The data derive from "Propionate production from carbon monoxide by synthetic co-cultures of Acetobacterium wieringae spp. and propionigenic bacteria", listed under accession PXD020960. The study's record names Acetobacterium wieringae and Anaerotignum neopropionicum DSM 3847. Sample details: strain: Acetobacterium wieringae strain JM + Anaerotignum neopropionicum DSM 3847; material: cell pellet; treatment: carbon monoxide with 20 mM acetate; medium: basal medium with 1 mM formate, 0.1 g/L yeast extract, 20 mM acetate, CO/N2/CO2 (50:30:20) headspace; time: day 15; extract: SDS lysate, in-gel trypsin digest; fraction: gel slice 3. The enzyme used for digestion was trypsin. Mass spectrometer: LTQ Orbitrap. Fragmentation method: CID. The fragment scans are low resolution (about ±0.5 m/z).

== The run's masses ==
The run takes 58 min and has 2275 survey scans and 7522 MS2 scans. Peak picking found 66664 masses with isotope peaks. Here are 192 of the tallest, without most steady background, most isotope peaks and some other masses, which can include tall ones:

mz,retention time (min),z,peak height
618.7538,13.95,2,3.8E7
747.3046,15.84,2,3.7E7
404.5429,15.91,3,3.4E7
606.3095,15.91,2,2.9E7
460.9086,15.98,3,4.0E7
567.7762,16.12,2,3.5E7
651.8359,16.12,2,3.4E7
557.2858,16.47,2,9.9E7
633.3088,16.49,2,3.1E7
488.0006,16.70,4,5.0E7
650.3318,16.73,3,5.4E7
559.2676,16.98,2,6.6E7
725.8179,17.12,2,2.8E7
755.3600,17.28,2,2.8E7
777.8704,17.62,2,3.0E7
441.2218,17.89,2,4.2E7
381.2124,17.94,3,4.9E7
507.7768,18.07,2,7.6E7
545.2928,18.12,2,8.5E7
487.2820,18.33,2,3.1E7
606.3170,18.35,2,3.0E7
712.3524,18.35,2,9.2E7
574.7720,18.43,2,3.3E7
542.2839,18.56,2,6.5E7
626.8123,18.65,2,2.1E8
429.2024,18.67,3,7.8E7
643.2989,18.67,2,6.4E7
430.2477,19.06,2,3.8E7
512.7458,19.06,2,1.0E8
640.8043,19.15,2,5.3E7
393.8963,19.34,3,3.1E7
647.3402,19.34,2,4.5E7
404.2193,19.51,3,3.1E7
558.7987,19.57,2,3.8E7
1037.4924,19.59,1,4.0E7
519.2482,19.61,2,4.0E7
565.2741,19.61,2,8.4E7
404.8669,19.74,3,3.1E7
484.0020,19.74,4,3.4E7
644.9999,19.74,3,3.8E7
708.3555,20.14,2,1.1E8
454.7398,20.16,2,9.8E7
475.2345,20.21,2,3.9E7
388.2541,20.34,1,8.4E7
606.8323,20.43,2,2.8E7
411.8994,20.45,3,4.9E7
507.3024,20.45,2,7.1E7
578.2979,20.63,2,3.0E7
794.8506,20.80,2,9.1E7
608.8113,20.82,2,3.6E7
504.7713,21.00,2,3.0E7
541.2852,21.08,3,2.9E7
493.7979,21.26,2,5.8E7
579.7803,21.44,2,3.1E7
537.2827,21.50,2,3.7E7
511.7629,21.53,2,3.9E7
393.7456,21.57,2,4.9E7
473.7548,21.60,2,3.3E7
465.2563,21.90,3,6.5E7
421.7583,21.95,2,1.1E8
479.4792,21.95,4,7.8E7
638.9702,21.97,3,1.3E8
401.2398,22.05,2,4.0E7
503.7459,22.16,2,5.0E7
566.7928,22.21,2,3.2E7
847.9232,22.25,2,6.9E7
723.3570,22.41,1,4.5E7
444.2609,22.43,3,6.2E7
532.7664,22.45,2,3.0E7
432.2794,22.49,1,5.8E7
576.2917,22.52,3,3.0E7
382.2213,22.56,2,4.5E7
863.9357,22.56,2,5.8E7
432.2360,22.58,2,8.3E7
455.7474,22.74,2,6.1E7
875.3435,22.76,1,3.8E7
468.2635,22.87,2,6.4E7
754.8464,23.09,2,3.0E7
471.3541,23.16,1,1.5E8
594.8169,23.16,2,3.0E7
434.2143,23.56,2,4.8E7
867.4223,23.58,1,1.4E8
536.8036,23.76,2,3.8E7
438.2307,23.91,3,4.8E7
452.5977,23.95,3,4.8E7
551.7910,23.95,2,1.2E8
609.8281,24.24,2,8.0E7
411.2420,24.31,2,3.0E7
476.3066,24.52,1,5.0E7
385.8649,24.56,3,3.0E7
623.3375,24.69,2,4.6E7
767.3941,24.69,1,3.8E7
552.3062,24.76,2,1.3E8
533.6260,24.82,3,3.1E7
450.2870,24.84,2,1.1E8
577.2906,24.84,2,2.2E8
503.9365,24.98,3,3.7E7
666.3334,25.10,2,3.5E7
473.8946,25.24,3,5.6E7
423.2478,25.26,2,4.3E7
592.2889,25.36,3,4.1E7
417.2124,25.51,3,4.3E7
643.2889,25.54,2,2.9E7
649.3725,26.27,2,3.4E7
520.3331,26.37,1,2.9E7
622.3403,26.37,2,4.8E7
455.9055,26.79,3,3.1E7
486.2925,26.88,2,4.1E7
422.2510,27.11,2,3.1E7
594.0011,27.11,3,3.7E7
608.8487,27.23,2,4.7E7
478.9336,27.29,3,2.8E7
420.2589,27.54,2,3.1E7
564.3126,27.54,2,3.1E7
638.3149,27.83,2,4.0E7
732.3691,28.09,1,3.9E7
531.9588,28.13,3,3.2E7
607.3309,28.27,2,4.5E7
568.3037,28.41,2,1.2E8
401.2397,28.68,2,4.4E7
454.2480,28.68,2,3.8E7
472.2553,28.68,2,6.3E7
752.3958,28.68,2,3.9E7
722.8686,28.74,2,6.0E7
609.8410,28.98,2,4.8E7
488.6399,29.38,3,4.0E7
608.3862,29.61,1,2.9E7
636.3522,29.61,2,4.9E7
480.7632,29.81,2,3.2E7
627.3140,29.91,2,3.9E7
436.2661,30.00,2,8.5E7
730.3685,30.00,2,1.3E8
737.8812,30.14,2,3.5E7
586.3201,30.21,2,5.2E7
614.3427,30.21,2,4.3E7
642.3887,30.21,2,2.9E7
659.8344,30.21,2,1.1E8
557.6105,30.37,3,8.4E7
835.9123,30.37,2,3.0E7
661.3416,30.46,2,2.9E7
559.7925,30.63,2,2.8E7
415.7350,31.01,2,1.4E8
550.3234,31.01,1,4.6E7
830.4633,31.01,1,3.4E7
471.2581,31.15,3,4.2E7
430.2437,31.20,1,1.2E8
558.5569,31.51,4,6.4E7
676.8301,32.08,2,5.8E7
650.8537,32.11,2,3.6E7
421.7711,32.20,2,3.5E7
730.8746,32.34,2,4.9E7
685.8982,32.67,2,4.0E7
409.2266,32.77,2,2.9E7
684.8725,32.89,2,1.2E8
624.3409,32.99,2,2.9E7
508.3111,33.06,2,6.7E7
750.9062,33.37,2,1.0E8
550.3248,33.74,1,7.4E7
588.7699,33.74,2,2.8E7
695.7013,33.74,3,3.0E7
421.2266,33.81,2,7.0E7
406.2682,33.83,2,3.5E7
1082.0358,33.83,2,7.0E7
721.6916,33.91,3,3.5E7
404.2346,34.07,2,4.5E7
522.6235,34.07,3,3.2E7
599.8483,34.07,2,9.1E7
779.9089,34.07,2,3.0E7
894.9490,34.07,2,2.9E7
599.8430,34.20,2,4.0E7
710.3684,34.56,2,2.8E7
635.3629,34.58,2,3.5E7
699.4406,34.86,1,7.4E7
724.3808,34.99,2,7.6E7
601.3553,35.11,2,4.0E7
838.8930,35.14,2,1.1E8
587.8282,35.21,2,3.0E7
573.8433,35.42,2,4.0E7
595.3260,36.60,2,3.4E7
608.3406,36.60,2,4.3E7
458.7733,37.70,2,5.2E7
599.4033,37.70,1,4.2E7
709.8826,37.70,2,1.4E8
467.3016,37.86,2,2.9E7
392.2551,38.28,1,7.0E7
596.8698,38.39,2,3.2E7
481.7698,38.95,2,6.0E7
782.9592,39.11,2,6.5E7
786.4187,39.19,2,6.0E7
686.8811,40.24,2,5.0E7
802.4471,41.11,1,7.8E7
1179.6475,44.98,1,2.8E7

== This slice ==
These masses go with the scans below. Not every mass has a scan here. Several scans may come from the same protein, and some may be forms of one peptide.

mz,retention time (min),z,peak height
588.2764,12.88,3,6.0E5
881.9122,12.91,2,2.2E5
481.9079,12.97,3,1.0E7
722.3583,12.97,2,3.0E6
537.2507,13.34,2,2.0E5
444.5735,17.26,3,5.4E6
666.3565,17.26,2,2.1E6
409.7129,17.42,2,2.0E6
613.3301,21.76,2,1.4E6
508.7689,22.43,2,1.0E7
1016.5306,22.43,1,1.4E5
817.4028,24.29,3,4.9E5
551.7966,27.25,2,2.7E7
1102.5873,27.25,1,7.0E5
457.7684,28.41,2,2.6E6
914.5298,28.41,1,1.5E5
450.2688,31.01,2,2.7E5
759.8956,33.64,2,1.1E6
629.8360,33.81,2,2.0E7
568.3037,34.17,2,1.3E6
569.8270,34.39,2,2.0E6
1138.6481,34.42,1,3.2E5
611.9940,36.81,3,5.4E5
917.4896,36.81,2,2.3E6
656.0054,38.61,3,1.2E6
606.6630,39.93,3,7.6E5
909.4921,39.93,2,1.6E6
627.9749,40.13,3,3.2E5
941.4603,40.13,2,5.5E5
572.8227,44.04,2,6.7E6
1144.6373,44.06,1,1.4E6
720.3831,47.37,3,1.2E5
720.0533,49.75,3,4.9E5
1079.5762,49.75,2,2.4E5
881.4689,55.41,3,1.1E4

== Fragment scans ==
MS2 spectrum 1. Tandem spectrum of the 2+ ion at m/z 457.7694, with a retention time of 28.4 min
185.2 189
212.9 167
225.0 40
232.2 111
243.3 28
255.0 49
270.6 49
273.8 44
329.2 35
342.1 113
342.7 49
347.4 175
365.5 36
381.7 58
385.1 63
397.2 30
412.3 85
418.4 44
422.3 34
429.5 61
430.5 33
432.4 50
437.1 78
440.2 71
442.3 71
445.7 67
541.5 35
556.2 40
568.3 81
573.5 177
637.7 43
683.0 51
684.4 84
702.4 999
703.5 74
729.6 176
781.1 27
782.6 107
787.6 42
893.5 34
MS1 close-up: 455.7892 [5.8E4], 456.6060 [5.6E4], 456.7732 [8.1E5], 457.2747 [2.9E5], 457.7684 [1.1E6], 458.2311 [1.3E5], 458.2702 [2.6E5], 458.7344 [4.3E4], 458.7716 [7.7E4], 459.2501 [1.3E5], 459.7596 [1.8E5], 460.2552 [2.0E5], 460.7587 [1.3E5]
Matched peaks: y2 +GR (232.2); y3 +D (347.4); y5 +IL (573.5); y6 +E (702.4); b2 +IV (212.9); b3 +E (342.1); b5 +IL (568.3); y3-H2O (329.2); y4-H2O (442.3); y5-NH3 (556.2); y6-H2O (684.4); a2 (185.2); y6 13C (703.5)
Peptide call: IVEILDGR
Confidence: 0.95
Also possible: none

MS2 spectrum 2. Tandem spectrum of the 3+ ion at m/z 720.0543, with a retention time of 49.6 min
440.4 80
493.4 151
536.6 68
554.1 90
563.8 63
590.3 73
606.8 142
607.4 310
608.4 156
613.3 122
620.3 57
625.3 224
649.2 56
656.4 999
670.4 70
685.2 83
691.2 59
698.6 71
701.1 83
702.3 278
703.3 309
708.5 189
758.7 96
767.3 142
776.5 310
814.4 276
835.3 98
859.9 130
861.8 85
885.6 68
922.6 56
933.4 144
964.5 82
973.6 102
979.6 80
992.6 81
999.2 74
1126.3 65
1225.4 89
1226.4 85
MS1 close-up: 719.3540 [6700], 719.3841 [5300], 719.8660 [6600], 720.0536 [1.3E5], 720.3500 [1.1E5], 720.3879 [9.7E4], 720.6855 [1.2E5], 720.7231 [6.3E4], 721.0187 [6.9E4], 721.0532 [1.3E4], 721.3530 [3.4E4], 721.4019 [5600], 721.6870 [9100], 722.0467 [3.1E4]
Matched peaks: y4 (493.4); y5 +N (607.4); y8 +NVL (933.4); y16++ (859.9); y19++ +GGL (973.6); b5 (440.4); b6 +N (554.1); b7 +A (625.3); b9 +PI (835.3); b10 +S (922.6); b11 +G (979.6); b12++ +F (563.8); b13 +V (1225.4); b13++ (613.3); b14++ +N (670.4); b16++ +VL (776.5); b18++ +NG (861.8); b20++ +NM[+15.9949] (992.6); y6-H2O (702.3); y19-H2O++ (964.5); y14++ or b16-H2O++ (767.3); y5 13C (608.4); b13 13C (1226.4)
Peptide call: VLGGLNAPISGFVNVLNGNM[+15.9949]R
Confidence: 0.99
Also possible: none

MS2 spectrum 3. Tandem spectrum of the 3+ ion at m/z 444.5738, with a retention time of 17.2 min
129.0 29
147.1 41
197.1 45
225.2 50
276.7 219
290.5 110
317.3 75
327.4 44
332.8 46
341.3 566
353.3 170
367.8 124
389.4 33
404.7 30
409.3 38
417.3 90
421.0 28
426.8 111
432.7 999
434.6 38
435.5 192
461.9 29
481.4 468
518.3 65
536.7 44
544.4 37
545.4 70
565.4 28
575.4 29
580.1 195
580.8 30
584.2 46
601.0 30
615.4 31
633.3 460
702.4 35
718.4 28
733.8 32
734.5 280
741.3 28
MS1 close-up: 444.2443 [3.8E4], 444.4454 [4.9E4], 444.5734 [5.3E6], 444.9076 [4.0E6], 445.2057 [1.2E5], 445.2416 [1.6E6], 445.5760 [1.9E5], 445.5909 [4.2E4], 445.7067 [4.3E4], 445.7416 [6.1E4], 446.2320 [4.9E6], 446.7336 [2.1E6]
Matched peaks: y1 +K (147.1); y3 +EI (389.4); y4 +E (518.3); y5 +D (633.3); y5++ (317.3); y6 +T (734.5); y6++ (367.8); y7++ +V (417.3); y8++ +K (481.4); y9++ +Q (545.4); b2-H2O (225.2); b3-H2O (353.3); b6-H2O++ (341.3)
Peptide call: EIQKVTDEEIK
Confidence: 0.99
Also possible: none

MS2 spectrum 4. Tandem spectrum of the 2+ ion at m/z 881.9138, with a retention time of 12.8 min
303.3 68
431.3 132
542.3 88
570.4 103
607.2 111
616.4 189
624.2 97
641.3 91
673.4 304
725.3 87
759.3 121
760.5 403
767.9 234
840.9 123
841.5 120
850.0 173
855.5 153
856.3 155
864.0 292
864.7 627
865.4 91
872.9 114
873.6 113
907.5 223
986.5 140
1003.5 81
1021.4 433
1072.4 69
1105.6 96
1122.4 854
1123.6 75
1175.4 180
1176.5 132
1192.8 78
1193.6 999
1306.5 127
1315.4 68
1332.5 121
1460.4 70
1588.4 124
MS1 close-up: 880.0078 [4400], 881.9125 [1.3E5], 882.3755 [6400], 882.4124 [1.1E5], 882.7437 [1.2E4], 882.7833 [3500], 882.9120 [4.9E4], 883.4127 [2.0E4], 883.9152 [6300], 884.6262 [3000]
Matched peaks: y2 +QR (303.3); y3 +Q (431.3); y5 +GQ (616.4); y6 +G (673.4); y7 +S (760.5); y8 +M[+15.9949] (907.5); y9 +N (1021.4); y10 +T (1122.4); y11 +A (1193.6); y12 +L (1306.5); y14++ +NN (767.9); b5 (570.4); b6 +A (641.3); b8 +TN (856.3); b9 +M[+15.9949] (1003.5); b13 (1332.5); b14 +Q (1460.4); y10-NH3 (1105.6); y11-H2O (1175.4); b6-NH3 (624.2); b7-NH3 (725.3); b9-NH3 (986.5); b10-H2O (1072.4); b13-NH3 (1315.4); a5 or y4-NH3 (542.3); p-H2O++ (872.9); y11-H2O 13C (1176.5)
Peptide call: VENNLATNM[+15.9949]SGGQQQR
Confidence: 0.99
Also possible: none

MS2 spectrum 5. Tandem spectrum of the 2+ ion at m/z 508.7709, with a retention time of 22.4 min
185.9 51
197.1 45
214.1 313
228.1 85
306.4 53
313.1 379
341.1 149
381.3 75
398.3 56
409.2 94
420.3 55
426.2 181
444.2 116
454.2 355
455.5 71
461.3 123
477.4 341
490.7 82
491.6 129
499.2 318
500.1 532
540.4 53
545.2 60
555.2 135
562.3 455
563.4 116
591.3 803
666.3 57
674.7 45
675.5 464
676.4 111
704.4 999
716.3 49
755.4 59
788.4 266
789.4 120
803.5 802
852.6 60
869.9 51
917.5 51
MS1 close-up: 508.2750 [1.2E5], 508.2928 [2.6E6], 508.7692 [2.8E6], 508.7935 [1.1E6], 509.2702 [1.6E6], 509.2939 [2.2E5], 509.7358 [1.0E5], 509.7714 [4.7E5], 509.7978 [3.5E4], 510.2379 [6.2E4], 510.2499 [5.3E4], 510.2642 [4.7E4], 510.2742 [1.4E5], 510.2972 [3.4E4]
Matched peaks: y2 +MR (306.4); y3 +N (420.3); y4 +G (477.4); y5 +N (591.3); y6 +L (704.4); y7 +V (803.5); y8 +N (917.5); b2 +VN (214.1); b3 +V (313.1); b4 +L (426.2); b5 +N (540.4); b2-NH3 (197.1); a4 (398.3); p-H2O++ (500.1)
Peptide call: VNVLNGNMR
Confidence: 0.99
Also possible: none

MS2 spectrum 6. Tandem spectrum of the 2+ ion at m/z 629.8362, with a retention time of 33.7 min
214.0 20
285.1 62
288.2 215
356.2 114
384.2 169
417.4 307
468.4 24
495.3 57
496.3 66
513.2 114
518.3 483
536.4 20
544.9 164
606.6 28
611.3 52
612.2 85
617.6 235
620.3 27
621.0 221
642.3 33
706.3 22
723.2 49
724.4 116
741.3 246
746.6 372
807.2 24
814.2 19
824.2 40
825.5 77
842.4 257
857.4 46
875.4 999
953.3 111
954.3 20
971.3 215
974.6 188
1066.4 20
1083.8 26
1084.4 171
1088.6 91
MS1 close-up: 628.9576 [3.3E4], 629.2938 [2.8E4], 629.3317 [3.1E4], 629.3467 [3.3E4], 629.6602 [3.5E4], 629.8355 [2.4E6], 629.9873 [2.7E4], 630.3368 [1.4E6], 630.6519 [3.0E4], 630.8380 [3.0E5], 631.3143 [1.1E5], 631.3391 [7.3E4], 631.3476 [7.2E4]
Matched peaks: y2 +LR (288.2); y3 +E (417.4); y4 +T (518.3); y5 +V (617.6); y6 +E (746.6); y7 +E (875.4); y8 +V (974.6); y9 +N (1088.6); y9++ (544.9); b3 +GLN (285.1); b4 +V (384.2); b5 +E (513.2); b6 +E (642.3); b7 +V (741.3); b8 +T (842.4); b9 +E (971.3); b10 +L (1084.4); y7-H2O (857.4); b5-H2O (495.3); b5-NH3 (496.3); b7-H2O (723.2); b7-NH3 (724.4); b8-H2O (824.2); b8-NH3 (825.5); b9-H2O (953.3); b10-H2O (1066.4); a4 (356.2); p-H2O++ (621.0)
Peptide call: GLNVEEVTELR
Confidence: 0.99
Also possible: none

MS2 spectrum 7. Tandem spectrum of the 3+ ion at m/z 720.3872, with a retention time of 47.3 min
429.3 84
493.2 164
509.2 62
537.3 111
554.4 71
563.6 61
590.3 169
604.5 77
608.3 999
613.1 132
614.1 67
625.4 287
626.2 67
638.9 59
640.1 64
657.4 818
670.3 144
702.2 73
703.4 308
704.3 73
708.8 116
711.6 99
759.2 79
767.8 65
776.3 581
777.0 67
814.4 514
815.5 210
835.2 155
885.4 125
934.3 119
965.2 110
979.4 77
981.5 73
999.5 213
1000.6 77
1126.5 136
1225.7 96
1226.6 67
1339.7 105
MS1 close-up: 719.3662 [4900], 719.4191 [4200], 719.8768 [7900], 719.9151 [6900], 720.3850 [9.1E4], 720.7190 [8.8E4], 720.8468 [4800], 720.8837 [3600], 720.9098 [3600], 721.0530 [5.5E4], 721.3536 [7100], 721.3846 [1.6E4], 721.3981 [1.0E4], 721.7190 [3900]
Relative to scan 2, the neutral mass is about 1.00 Da heavier. Recurring here: that scan's b7, b9, b11, b13, b13++, b14++, b16++ and y4.
Matched peaks: y4 (493.2); y5 +N[+0.9840] (608.3); y8 +NVL (934.3); b6 (554.4); b7 +A (625.4); b9 +PI (835.2); b11 +SG (979.4); b12 +F (1126.5); b13 +V (1225.7); b13++ (613.1); b14 +N (1339.7); b14++ (670.3); b16++ +VL (776.3); y6-H2O (703.4); b6-NH3 (537.3); b13-H2O++ (604.5); y19-H2O++ or y19-NH3++ (965.2); b7 13C (626.2); b13 13C (1226.6)
Peptide call: VLGGLNAPISGFVNVLN[+0.9840]GNM[+15.9949]R
Confidence: 0.70
Also possible: VLGGLNAPISGFVNVLNGNM[+15.9949]R selected as M+1 (confidence 0.15)

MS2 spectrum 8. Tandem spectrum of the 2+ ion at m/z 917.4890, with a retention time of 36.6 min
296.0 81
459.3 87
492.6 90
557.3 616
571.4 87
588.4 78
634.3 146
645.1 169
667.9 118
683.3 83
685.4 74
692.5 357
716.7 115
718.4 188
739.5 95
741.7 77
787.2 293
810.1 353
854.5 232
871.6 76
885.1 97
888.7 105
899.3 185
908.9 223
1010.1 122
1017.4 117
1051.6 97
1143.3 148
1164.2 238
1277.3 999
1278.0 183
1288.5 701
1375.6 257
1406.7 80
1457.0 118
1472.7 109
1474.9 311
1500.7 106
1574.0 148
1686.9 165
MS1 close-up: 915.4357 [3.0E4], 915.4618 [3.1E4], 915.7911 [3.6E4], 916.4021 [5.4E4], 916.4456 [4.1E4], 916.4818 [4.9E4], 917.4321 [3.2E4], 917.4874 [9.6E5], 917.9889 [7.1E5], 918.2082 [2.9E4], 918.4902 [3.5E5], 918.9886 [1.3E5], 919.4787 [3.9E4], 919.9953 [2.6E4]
Matched peaks: y5 (557.3); y7 +AI (741.7); y12 (1288.5); y12++ (645.1); y13 +S (1375.6); y14 +V (1474.9); y15 +V (1574.0); y16 +I (1686.9); b4 (459.3); b12 (1277.3)
Peptide call: M[+15.9949]IVVSPYDATAIPAIEK
Confidence: 0.99
Also possible: none

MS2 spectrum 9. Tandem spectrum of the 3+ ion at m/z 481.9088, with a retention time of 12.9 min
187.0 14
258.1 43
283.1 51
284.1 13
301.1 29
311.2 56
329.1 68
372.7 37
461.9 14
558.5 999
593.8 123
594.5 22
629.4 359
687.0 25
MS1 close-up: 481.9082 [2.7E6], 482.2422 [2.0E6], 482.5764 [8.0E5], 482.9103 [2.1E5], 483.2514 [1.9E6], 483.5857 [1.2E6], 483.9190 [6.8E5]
Matched peaks: y10++ (558.5); y10+++ (372.7); y11++ +A (593.8); y12++ +A (629.4); y13++ +D (687.0); b2 +AD (187.0); b3 +A (258.1); b4 +A (329.1); b4-H2O (311.2); a4 (301.1)
Peptide call: ADAAPAEDTAKVER
Confidence: 0.90
Also possible: none

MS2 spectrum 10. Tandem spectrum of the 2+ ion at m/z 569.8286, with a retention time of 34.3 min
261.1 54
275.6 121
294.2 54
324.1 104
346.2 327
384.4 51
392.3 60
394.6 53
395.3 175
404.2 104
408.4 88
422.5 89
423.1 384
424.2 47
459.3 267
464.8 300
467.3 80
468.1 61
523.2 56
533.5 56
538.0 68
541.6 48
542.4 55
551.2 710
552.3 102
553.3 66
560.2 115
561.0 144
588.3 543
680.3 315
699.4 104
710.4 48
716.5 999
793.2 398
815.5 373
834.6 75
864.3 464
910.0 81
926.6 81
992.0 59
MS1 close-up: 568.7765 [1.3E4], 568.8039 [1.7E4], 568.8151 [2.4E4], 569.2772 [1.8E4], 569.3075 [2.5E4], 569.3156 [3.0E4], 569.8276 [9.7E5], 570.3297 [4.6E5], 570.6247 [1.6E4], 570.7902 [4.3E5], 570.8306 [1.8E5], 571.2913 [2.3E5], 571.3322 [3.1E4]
Matched peaks: y3 +AQK (346.2); y4 +I (459.3); y5 +E (588.3); y6 +Q (716.5); y7 +V (815.5); y7++ (408.4); y8++ +I (464.8); b3 +[-17.0265]-QVI (324.1); b4 +V (423.1); b5 +Q (551.2); b6 +E (680.3); b7 +I (793.2); b8 +A (864.3); y6-NH3 (699.4); a4 (395.3); a5 (523.2); p-H2O++ (561.0); b4 13C (424.2); b5 13C (552.3)
Peptide call: [-17.0265]-QVIVQEIAQK
Confidence: 0.99
Also possible: none

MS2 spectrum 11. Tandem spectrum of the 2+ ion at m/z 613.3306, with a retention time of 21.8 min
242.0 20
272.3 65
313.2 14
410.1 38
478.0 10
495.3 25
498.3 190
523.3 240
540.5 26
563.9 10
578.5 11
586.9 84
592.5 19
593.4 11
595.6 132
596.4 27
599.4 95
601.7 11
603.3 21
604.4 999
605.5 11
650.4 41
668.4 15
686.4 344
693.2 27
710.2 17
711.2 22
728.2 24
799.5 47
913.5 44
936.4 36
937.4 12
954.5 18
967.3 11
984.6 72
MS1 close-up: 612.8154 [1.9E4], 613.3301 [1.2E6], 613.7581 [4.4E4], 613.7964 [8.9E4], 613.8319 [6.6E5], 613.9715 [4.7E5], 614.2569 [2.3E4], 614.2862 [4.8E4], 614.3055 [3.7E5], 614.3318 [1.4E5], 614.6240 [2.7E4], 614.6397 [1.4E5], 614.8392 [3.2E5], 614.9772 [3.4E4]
Matched peaks: y2 +PR (272.3); y4 +PE (498.3); y5 +T (599.4); y6 +S (686.4); y7 +I (799.5); y8 +N (913.5); y9 +A (984.6); b3 +QLA (313.2); b5 +NI (540.5); y6-H2O (668.4); b5-NH3 (523.3); p-H2O++ (604.4)
Peptide call: QLANISTPEPR
Confidence: 0.99
Also possible: none

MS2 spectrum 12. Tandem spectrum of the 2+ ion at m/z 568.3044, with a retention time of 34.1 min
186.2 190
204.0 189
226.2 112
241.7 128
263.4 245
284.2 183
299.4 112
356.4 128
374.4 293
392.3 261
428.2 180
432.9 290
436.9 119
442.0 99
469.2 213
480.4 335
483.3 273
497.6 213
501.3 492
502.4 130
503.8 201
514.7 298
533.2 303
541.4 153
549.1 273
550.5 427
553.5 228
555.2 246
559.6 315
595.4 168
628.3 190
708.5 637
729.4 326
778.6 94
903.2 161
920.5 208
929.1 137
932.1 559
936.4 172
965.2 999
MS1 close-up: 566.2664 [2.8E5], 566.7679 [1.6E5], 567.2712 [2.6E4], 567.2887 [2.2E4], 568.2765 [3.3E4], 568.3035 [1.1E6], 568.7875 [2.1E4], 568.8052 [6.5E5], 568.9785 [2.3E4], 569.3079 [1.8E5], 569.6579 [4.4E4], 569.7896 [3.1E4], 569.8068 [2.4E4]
Matched peaks: y2 +GK (204.0); y4 +YL (480.4); y5 +D (595.4); y6 +L (708.5); y9 +AGE (965.2); y9++ (483.3); b5 (428.2); y2-H2O (186.2); p-H2O++ (559.6)
Peptide call: GIAGELDYLGK
Confidence: 0.99
Also possible: none

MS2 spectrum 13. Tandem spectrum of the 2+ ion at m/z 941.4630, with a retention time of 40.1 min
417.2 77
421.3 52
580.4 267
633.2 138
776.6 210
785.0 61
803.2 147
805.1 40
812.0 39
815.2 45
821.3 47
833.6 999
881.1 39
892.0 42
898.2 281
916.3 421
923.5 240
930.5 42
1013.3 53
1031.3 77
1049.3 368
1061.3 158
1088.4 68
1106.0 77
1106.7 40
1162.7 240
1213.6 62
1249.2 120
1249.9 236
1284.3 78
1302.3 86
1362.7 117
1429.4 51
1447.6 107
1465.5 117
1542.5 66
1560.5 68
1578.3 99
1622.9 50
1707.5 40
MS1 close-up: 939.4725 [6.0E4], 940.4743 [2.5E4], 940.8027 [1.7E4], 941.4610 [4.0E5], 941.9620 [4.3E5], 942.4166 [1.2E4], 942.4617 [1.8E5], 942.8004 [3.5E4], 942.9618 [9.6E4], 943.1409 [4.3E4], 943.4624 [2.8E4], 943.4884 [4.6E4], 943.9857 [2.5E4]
Matched peaks: y3 +IER (417.2); y4 +Y (580.4); y6 +PV (776.6); y7 +G (833.6); y9 +LD (1061.3); y10 +T (1162.7); y11 +S (1249.9); y12 +L (1362.7); y14 +EM (1622.9); y14++ (812.0); y15++ +C[+57.0215] (892.0); b5 (633.2); b7 +ST (821.3); b9 +LD (1049.3); b12 +GPV (1302.3); b13 +Y (1465.5); b15 +IE (1707.5); y8-H2O (930.5); b7-H2O (803.2); b8-H2O (916.3); b9-H2O (1031.3); b10-H2O (1088.4); b13-H2O (1447.6); b14-H2O (1560.5)
Peptide call: VC[+57.0215]EMLSTLDGPVYIER
Confidence: 0.99
Also possible: none

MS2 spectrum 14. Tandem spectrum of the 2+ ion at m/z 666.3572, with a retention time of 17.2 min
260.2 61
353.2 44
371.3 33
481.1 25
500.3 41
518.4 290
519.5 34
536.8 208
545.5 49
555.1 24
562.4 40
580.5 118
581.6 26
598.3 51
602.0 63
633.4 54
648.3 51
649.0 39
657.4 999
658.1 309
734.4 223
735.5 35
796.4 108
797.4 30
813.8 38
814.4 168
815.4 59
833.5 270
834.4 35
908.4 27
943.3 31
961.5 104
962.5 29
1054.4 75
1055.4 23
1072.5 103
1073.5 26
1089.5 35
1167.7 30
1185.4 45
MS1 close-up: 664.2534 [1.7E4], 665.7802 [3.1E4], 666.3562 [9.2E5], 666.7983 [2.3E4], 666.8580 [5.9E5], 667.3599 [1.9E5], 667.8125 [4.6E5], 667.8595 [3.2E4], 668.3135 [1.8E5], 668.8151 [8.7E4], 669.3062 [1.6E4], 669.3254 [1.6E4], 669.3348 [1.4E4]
Same neutral mass as scan 3, at another charge and at about the same time. Shared peaks include scan 3's y4, y5, y6 and y9++.
Matched peaks: y2 +IK (260.2); y4 +EE (518.4); y5 +D (633.4); y6 +T (734.4); y7 +V (833.5); y8 +K (961.5); y9 +Q (1089.5); y9++ (545.5); y10++ +I (602.0); b5 (598.3); b7 +TD (814.4); b9 +EE (1072.5); y4-H2O (500.3); b3-H2O (353.2); b5-H2O (580.5); b7-H2O (796.4); b9-H2O (1054.4); b10-H2O (1167.7); p-H2O++ (657.4); y4 13C (519.5); b5-H2O 13C (581.6); y6 13C (735.5); y7 13C (834.4); y8 13C (962.5); b9 13C (1073.5)
Peptide call: EIQKVTDEEIK
Confidence: 0.99
Also possible: none

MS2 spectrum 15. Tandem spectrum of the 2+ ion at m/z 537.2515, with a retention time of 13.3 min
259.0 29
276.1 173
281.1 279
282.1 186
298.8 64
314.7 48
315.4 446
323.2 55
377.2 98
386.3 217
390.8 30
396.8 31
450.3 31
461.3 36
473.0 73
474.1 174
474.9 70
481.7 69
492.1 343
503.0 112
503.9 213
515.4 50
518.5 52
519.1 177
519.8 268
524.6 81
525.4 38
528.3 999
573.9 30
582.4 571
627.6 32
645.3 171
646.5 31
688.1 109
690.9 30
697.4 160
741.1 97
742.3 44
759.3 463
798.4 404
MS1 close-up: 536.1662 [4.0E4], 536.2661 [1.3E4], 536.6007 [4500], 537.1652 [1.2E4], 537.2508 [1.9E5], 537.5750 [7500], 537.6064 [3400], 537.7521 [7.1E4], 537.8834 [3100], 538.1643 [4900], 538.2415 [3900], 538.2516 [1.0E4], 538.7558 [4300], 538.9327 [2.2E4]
Matched peaks: y3 +PAK (315.4); y4 +A (386.3); y6 +PV (582.4); y7 +D (697.4); y8 +T (798.4); b2 +C[+57.0215]D (276.1); b3 +T (377.2); b4 +D (492.1); b7 +PVA (759.3); b4-H2O (474.1); b7-NH3 (742.3); p-H2O++ (528.3); b4-H2O 13C (474.9)
Peptide call: C[+57.0215]DTDPVAPAK
Confidence: 0.99
Also possible: none

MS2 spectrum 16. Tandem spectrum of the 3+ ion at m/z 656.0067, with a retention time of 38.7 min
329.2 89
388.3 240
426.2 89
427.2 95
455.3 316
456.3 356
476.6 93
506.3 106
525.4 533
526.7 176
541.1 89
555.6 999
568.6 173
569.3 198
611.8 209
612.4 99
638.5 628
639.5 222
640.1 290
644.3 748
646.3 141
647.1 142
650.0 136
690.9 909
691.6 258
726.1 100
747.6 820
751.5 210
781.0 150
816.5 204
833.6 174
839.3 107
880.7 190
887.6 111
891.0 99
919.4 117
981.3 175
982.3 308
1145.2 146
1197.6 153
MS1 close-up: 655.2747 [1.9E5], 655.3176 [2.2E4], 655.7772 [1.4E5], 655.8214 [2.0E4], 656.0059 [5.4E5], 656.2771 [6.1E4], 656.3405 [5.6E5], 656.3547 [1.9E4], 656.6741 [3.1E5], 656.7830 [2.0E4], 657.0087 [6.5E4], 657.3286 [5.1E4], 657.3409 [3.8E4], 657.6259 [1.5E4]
Matched peaks: y4 (388.3); y5 +H (525.4); y6 +I (638.5); y7 +I (751.5); y8 +E (880.7); y9++ +A (476.6); y11++ +GT (555.6); y12++ +I (611.8); y14++ +AS (690.9); y15++ +L (747.6); y17++ +GD (833.6); y18++ +D (891.0); y19++ +G (919.4); b7++ (329.2); b5-NH3 (456.3); b6-NH3 (569.3); b16-H2O++ (781.0); b17-H2O++ (816.5); b19-H2O++ (887.6); p-H2O+++ (650.0); y6 13C (639.5)
Peptide call: QGDGDLASIGTAEIIHAAAR
Confidence: 0.99
Also possible: none

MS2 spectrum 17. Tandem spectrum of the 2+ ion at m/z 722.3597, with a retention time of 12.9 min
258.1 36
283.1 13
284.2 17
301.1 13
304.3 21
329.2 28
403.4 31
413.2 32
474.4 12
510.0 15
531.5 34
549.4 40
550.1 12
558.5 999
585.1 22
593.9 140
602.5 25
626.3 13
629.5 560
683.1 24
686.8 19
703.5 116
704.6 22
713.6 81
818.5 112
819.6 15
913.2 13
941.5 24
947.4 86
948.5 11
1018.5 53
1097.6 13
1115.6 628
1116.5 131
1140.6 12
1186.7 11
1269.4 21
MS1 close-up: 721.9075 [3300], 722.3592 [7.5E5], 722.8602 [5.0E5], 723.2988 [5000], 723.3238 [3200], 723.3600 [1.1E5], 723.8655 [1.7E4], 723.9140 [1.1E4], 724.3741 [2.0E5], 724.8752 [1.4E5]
The same neutral mass as scan 9, in a different charge state and at about the same time. The peaks in common include scan 9's b3, b4, y10++, y11++ and y12++.
Matched peaks: y2 +ER (304.3); y3 +V (403.4); y4 +K (531.5); y5 +A (602.5); y6 +T (703.5); y7 +D (818.5); y8 +E (947.4); y9 +A (1018.5); y10 +P (1115.6); y10++ (558.5); y11++ +A (593.9); y12++ +A (629.5); b3 +ADA (258.1); b4 +A (329.2); b7 +PAE (626.3); b12 (1140.6); b13 +E (1269.4); y10-H2O++ (549.4); p-H2O++ (713.6); y6 13C (704.6); y7 13C (819.6); y8 13C (948.5); y10 13C (1116.5)
Peptide call: ADAAPAEDTAKVER
Confidence: 0.99
Also possible: none

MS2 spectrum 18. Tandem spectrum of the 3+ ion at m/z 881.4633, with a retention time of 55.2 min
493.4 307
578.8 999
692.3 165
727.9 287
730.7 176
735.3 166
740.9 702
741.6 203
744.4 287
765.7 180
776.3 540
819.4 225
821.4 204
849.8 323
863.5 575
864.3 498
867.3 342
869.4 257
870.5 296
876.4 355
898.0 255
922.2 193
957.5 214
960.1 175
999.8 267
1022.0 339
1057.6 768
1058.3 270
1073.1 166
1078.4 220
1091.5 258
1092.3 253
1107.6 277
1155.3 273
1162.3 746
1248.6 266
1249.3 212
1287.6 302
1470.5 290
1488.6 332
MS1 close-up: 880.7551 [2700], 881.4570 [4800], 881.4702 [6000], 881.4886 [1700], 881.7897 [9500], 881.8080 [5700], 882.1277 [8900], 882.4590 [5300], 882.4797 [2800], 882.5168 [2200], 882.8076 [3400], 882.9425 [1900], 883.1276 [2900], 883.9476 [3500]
Matched peaks: y9 (957.5); y10 +T (1058.3); y11 +P (1155.3); y13++ +DL (692.3); y14++ +P (740.9); y15++ +A (776.3); y16++ +F (849.8); y21++ (1057.6); b13 (1162.3); b16++ +PDL (744.4); b23++ (1078.4); b26++ +DLI (1248.6); y18-H2O++ (898.0); b16-H2O++ (735.3)
Peptide call: GLSTAVGDEGGFAPDLPTADAVIDLIK
Confidence: 0.90
Also possible: none

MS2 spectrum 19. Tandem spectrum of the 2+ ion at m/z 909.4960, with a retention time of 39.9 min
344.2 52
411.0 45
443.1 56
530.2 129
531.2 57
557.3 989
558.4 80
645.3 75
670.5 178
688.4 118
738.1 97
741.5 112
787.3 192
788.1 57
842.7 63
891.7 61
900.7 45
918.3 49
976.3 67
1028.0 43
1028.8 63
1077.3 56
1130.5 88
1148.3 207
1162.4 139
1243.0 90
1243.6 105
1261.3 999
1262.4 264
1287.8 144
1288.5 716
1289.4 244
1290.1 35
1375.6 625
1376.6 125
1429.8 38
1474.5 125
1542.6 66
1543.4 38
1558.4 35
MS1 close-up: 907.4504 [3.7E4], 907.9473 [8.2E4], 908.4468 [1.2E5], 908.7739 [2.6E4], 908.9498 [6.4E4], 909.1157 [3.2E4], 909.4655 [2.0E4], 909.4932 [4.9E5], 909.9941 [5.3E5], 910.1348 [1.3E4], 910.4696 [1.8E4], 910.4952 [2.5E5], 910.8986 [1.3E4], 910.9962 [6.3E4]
Against scan 8, this peptide measures about 15.99 Da lighter. Recurring here: that scan's y5, y7, y12, y13 and y14. Shifted by that mass: scan 8's b12 to 1261.3.
Matched peaks: y5 (557.3); y6 +I (670.5); y7 +A (741.5); y12 (1288.5); y13 +S (1375.6); y13++ (688.4); y14 +V (1474.5); y14++ (738.1); y15++ +V (787.3); b3 +MIV (344.2); b5 +VS (530.2); b9 (976.3); b10 +T (1077.3); b11 +A (1148.3); b12 +I (1261.3); b14 +PA (1429.8); b15 +I (1542.6); b11-H2O (1130.5); b12-H2O (1243.6); b5 13C (531.2); y5 13C (558.4); b12 13C (1262.4); y12 13C (1289.4); y13 13C (1376.6)
Peptide call: MIVVSPYDATAIPAIEK
Confidence: 0.99
Also possible: none

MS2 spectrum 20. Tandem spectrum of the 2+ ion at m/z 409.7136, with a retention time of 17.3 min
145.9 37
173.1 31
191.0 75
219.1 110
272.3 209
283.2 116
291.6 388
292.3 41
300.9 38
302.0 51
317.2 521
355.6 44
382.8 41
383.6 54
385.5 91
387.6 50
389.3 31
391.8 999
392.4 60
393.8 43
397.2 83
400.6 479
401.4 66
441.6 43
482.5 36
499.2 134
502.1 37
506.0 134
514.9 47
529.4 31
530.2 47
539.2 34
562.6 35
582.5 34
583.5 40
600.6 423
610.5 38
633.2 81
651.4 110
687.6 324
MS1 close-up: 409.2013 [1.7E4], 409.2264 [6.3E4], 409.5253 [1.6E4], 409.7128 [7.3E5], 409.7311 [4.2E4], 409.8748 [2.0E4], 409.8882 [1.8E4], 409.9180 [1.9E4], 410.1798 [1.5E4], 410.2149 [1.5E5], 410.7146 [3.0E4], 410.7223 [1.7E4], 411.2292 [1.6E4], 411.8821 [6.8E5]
Matched peaks: y2 +PR (272.3); y3 +L (385.5); y4 +N (499.2); y5 +T (600.6); y5++ (300.9); y6 +S (687.6); b2 +MS (219.1); y4-NH3 (482.5); y5-H2O (582.5); b5-H2O (529.4); a3 (292.3); p-H2O++ (400.6)
Peptide call: MSTNLPR
Confidence: 0.99
Also possible: none

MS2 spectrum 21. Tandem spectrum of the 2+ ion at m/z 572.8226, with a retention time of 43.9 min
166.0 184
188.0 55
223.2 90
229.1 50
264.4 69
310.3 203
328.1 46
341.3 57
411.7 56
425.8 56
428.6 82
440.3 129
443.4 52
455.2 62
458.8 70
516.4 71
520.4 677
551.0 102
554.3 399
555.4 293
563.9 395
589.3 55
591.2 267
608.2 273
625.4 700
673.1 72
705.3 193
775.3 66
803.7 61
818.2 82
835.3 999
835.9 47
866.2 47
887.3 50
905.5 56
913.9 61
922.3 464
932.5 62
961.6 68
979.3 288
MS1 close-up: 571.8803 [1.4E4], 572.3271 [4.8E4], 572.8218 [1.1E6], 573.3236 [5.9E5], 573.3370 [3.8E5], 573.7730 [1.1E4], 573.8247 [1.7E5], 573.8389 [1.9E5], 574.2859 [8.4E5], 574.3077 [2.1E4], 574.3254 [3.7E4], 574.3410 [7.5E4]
Compared with scan 2, this peptide measures about 1013.51 Da lighter. Shared peaks include that scan's b5, b6, b7, b9, b10 and b11.
Matched peaks: y1 +F (166.0); y2 +G (223.2); y3 +S (310.3); y5 +PI (520.4); y6 +A (591.2); y7 +N (705.3); y8 +L (818.2); y10 +GG (932.5); b5 (440.3); b6 +N (554.3); b7 +A (625.4); b9 +PI (835.3); b10 +S (922.3); b11 +G (979.3); b7-NH3 (608.2); b10-NH3 (905.5); b11-H2O (961.6); p-H2O++ (563.9)
Peptide call: VLGGLNAPISGF
Confidence: 0.99
Also possible: none

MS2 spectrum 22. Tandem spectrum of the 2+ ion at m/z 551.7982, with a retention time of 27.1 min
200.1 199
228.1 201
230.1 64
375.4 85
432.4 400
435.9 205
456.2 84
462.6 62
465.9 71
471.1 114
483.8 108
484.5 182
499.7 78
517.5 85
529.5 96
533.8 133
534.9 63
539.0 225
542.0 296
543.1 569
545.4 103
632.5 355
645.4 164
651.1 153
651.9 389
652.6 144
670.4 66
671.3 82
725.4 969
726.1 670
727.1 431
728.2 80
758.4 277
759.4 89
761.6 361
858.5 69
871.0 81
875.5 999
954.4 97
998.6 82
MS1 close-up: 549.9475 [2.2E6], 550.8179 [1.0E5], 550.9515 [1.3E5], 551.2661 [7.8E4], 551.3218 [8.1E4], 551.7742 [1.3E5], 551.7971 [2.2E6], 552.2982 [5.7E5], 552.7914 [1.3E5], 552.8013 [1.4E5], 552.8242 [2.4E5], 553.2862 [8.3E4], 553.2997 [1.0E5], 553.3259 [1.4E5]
Matched peaks: y3 +SLR (375.4); y4 +G (432.4); y5 +L (545.4); y6 +S (632.5); y7 +E (761.6); y8 +N (875.5); b2 +NL (228.1); b4 +NE (471.1); b6 +SL (671.3); y8-NH3 (858.5); a2 (200.1); p-H2O++ (543.1)
Peptide call: NLNESLGSLR
Confidence: 0.99
Also possible: none

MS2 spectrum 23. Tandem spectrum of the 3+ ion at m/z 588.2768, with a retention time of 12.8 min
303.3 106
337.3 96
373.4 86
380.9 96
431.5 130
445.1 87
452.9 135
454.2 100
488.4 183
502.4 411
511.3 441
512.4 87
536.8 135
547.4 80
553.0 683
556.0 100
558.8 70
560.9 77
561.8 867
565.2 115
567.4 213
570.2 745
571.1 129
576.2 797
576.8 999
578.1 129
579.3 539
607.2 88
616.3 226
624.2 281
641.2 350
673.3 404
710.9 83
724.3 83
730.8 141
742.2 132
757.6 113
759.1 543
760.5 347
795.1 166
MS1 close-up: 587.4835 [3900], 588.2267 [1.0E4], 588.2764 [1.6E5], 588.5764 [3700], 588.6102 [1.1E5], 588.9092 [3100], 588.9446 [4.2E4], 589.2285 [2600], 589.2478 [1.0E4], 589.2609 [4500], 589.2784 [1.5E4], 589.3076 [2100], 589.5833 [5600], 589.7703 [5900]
Same neutral mass as scan 4, in a different charge state and at about the same time. Recurring here: scan 4's b5, b6, y2, y5, y6 and y7.
Matched peaks: y2 +QR (303.3); y5 +GQQ (616.3); y6 +G (673.3); y6++ (337.3); y7 +S (760.5); y7++ (380.9); y8++ +M[+15.9949] (454.2); y9++ +N (511.3); y10++ +T (561.8); y13++ +NLA (710.9); b5 (570.2); b6 +A (641.2); b9++ +TNM[+15.9949] (502.4); b14++ (730.8); b15++ +Q (795.1); b6-NH3 (624.2); b7-H2O (724.3); b10-H2O++ (536.8); b7 or y7-H2O (742.2); b5 13C (571.1)
Peptide call: VENNLATNM[+15.9949]SGGQQQR
Confidence: 0.99
Also possible: none

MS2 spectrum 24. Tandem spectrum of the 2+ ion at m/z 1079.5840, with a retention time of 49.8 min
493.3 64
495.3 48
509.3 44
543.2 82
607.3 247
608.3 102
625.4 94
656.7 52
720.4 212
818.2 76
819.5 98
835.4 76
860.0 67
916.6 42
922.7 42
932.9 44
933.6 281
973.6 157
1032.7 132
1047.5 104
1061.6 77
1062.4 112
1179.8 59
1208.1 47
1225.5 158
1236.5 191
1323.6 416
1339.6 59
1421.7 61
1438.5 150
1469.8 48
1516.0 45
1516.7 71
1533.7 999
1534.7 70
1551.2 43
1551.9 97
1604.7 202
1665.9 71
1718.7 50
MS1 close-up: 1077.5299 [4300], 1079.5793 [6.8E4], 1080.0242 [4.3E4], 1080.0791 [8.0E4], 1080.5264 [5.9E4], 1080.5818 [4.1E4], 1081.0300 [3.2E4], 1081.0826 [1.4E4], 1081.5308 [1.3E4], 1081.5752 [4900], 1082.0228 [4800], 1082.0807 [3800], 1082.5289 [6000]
Same neutral mass as scan 2, at another charge and at about the same time. Shared peaks include that scan's b7, b9, b10, b13, y4, y8, y16++ and y19++.
Matched peaks: y4 (493.3); y6 +LN (720.4); y7 +V (819.5); y8 +N (933.6); y9 +V (1032.7); y10 +F (1179.8); y11 +G (1236.5); y12 +S (1323.6); y14 +PI (1533.7); y15 +A (1604.7); y16 +N (1718.7); y16++ (860.0); y19++ +GGL (973.6); b7 (625.4); b9 +PI (835.4); b10 +S (922.7); b13 +GFV (1225.5); b14 +N (1339.6); b15 +V (1438.5); b16 +L (1551.9); b17 +N (1665.9); y14-NH3 (1516.7); b15-NH3 (1421.7); y5 or b7-H2O (607.3)
Peptide call: VLGGLNAPISGFVNVLNGNM[+15.9949]R
Confidence: 0.99
Also possible: none

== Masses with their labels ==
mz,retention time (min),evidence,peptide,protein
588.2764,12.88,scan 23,VENNLATNM[+15.9949]SGGQQQR,ABC transporter ATP-binding protein (A0A1F2PCD8)
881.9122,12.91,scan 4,VENNLATNM[+15.9949]SGGQQQR,ABC transporter ATP-binding protein (A0A1F2PCD8)
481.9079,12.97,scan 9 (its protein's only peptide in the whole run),ADAAPAEDTAKVER,fliY (rests on one peptide)
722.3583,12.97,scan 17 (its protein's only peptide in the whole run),ADAAPAEDTAKVER,fliY (rests on one peptide)
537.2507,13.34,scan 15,C[+57.0215]DTDPVAPAK,rplJ
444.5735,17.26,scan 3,EIQKVTDEEIK,frr
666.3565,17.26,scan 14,EIQKVTDEEIK,frr
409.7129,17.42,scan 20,MSTNLPR,trxB
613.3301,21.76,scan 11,QLANISTPEPR,frr
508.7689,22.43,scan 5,VNVLNGNMR,rplJ
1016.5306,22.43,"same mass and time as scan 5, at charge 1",VNVLNGNMR,rplJ
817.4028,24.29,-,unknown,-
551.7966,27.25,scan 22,NLNESLGSLR,frr
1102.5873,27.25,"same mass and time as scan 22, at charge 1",NLNESLGSLR,frr
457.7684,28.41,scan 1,IVEILDGR,ABC transporter ATP-binding protein (A0A1F2PCD8)
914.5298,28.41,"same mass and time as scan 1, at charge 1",IVEILDGR,ABC transporter ATP-binding protein (A0A1F2PCD8)
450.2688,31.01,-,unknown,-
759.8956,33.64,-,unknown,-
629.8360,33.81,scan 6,GLNVEEVTELR,rplJ
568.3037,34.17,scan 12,GIAGELDYLGK,trxB
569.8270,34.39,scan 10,[-17.0265]-QVIVQEIAQK,rplJ
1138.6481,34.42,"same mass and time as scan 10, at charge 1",[-17.0265]-QVIVQEIAQK,rplJ
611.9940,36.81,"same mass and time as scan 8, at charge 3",M[+15.9949]IVVSPYDATAIPAIEK,frr
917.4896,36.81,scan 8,M[+15.9949]IVVSPYDATAIPAIEK,frr
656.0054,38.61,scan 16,QGDGDLASIGTAEIIHAAAR,2-oxoglutarate oxidoreductase subunit KorB (A0A136WE36)
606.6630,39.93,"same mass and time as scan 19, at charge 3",MIVVSPYDATAIPAIEK,frr
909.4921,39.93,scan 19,MIVVSPYDATAIPAIEK,frr
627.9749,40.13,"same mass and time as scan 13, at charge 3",VC[+57.0215]EMLSTLDGPVYIER,2-oxoglutarate oxidoreductase subunit KorB (A0A136WE36)
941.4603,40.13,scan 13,VC[+57.0215]EMLSTLDGPVYIER,2-oxoglutarate oxidoreductase subunit KorB (A0A136WE36)
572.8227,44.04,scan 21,VLGGLNAPISGF,rplJ
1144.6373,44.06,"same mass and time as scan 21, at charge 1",VLGGLNAPISGF,rplJ
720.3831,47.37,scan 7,VLGGLNAPISGFVNVLN[+0.9840]GNM[+15.9949]R (uncertain),rplJ
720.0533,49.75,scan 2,VLGGLNAPISGFVNVLNGNM[+15.9949]R,rplJ
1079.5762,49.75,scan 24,VLGGLNAPISGFVNVLNGNM[+15.9949]R,rplJ
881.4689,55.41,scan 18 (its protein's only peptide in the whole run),GLSTAVGDEGGFAPDLPTADAVIDLIK,eno (rests on one peptide)

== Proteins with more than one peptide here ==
- Scans 1, 4 and 23: 2 peptides of ABC transporter ATP-binding protein (lolD_3, A0A1F2PCD8, Acetobacterium wieringae). These scans cover residues 138-153 and 215-222 of its 229 residues.
- Scans 2, 5, 6, 7, 10, 15, 21 and 24: 6 peptides of Large ribosomal subunit protein uL10 (rplJ, A0A1F2PFA2, Acetobacterium wieringae). These scans cover residues 8-17, 31-41, 84-93 and 138-158 of its 173 residues.
- Scans 3, 8, 11, 14, 19 and 22: 4 peptides of Ribosome-recycling factor (frr, A0A1F2PEK9, Acetobacterium wieringae). These scans cover residues 19-28, 53-80 and 159-169 of its 185 residues.
- Scans 12 and 20: 2 peptides of Thioredoxin reductase (trxB, A0A136WEZ4, Anaerotignum neopropionicum). These scans cover residues 114-124 and 242-248 of its 286 residues.
- Scans 13 and 16: 2 peptides of 2-oxoglutarate oxidoreductase subunit KorB (korB_2, A0A136WE36, Anaerotignum neopropionicum). These scans cover residues 92-111 and 160-175 of its 250 residues.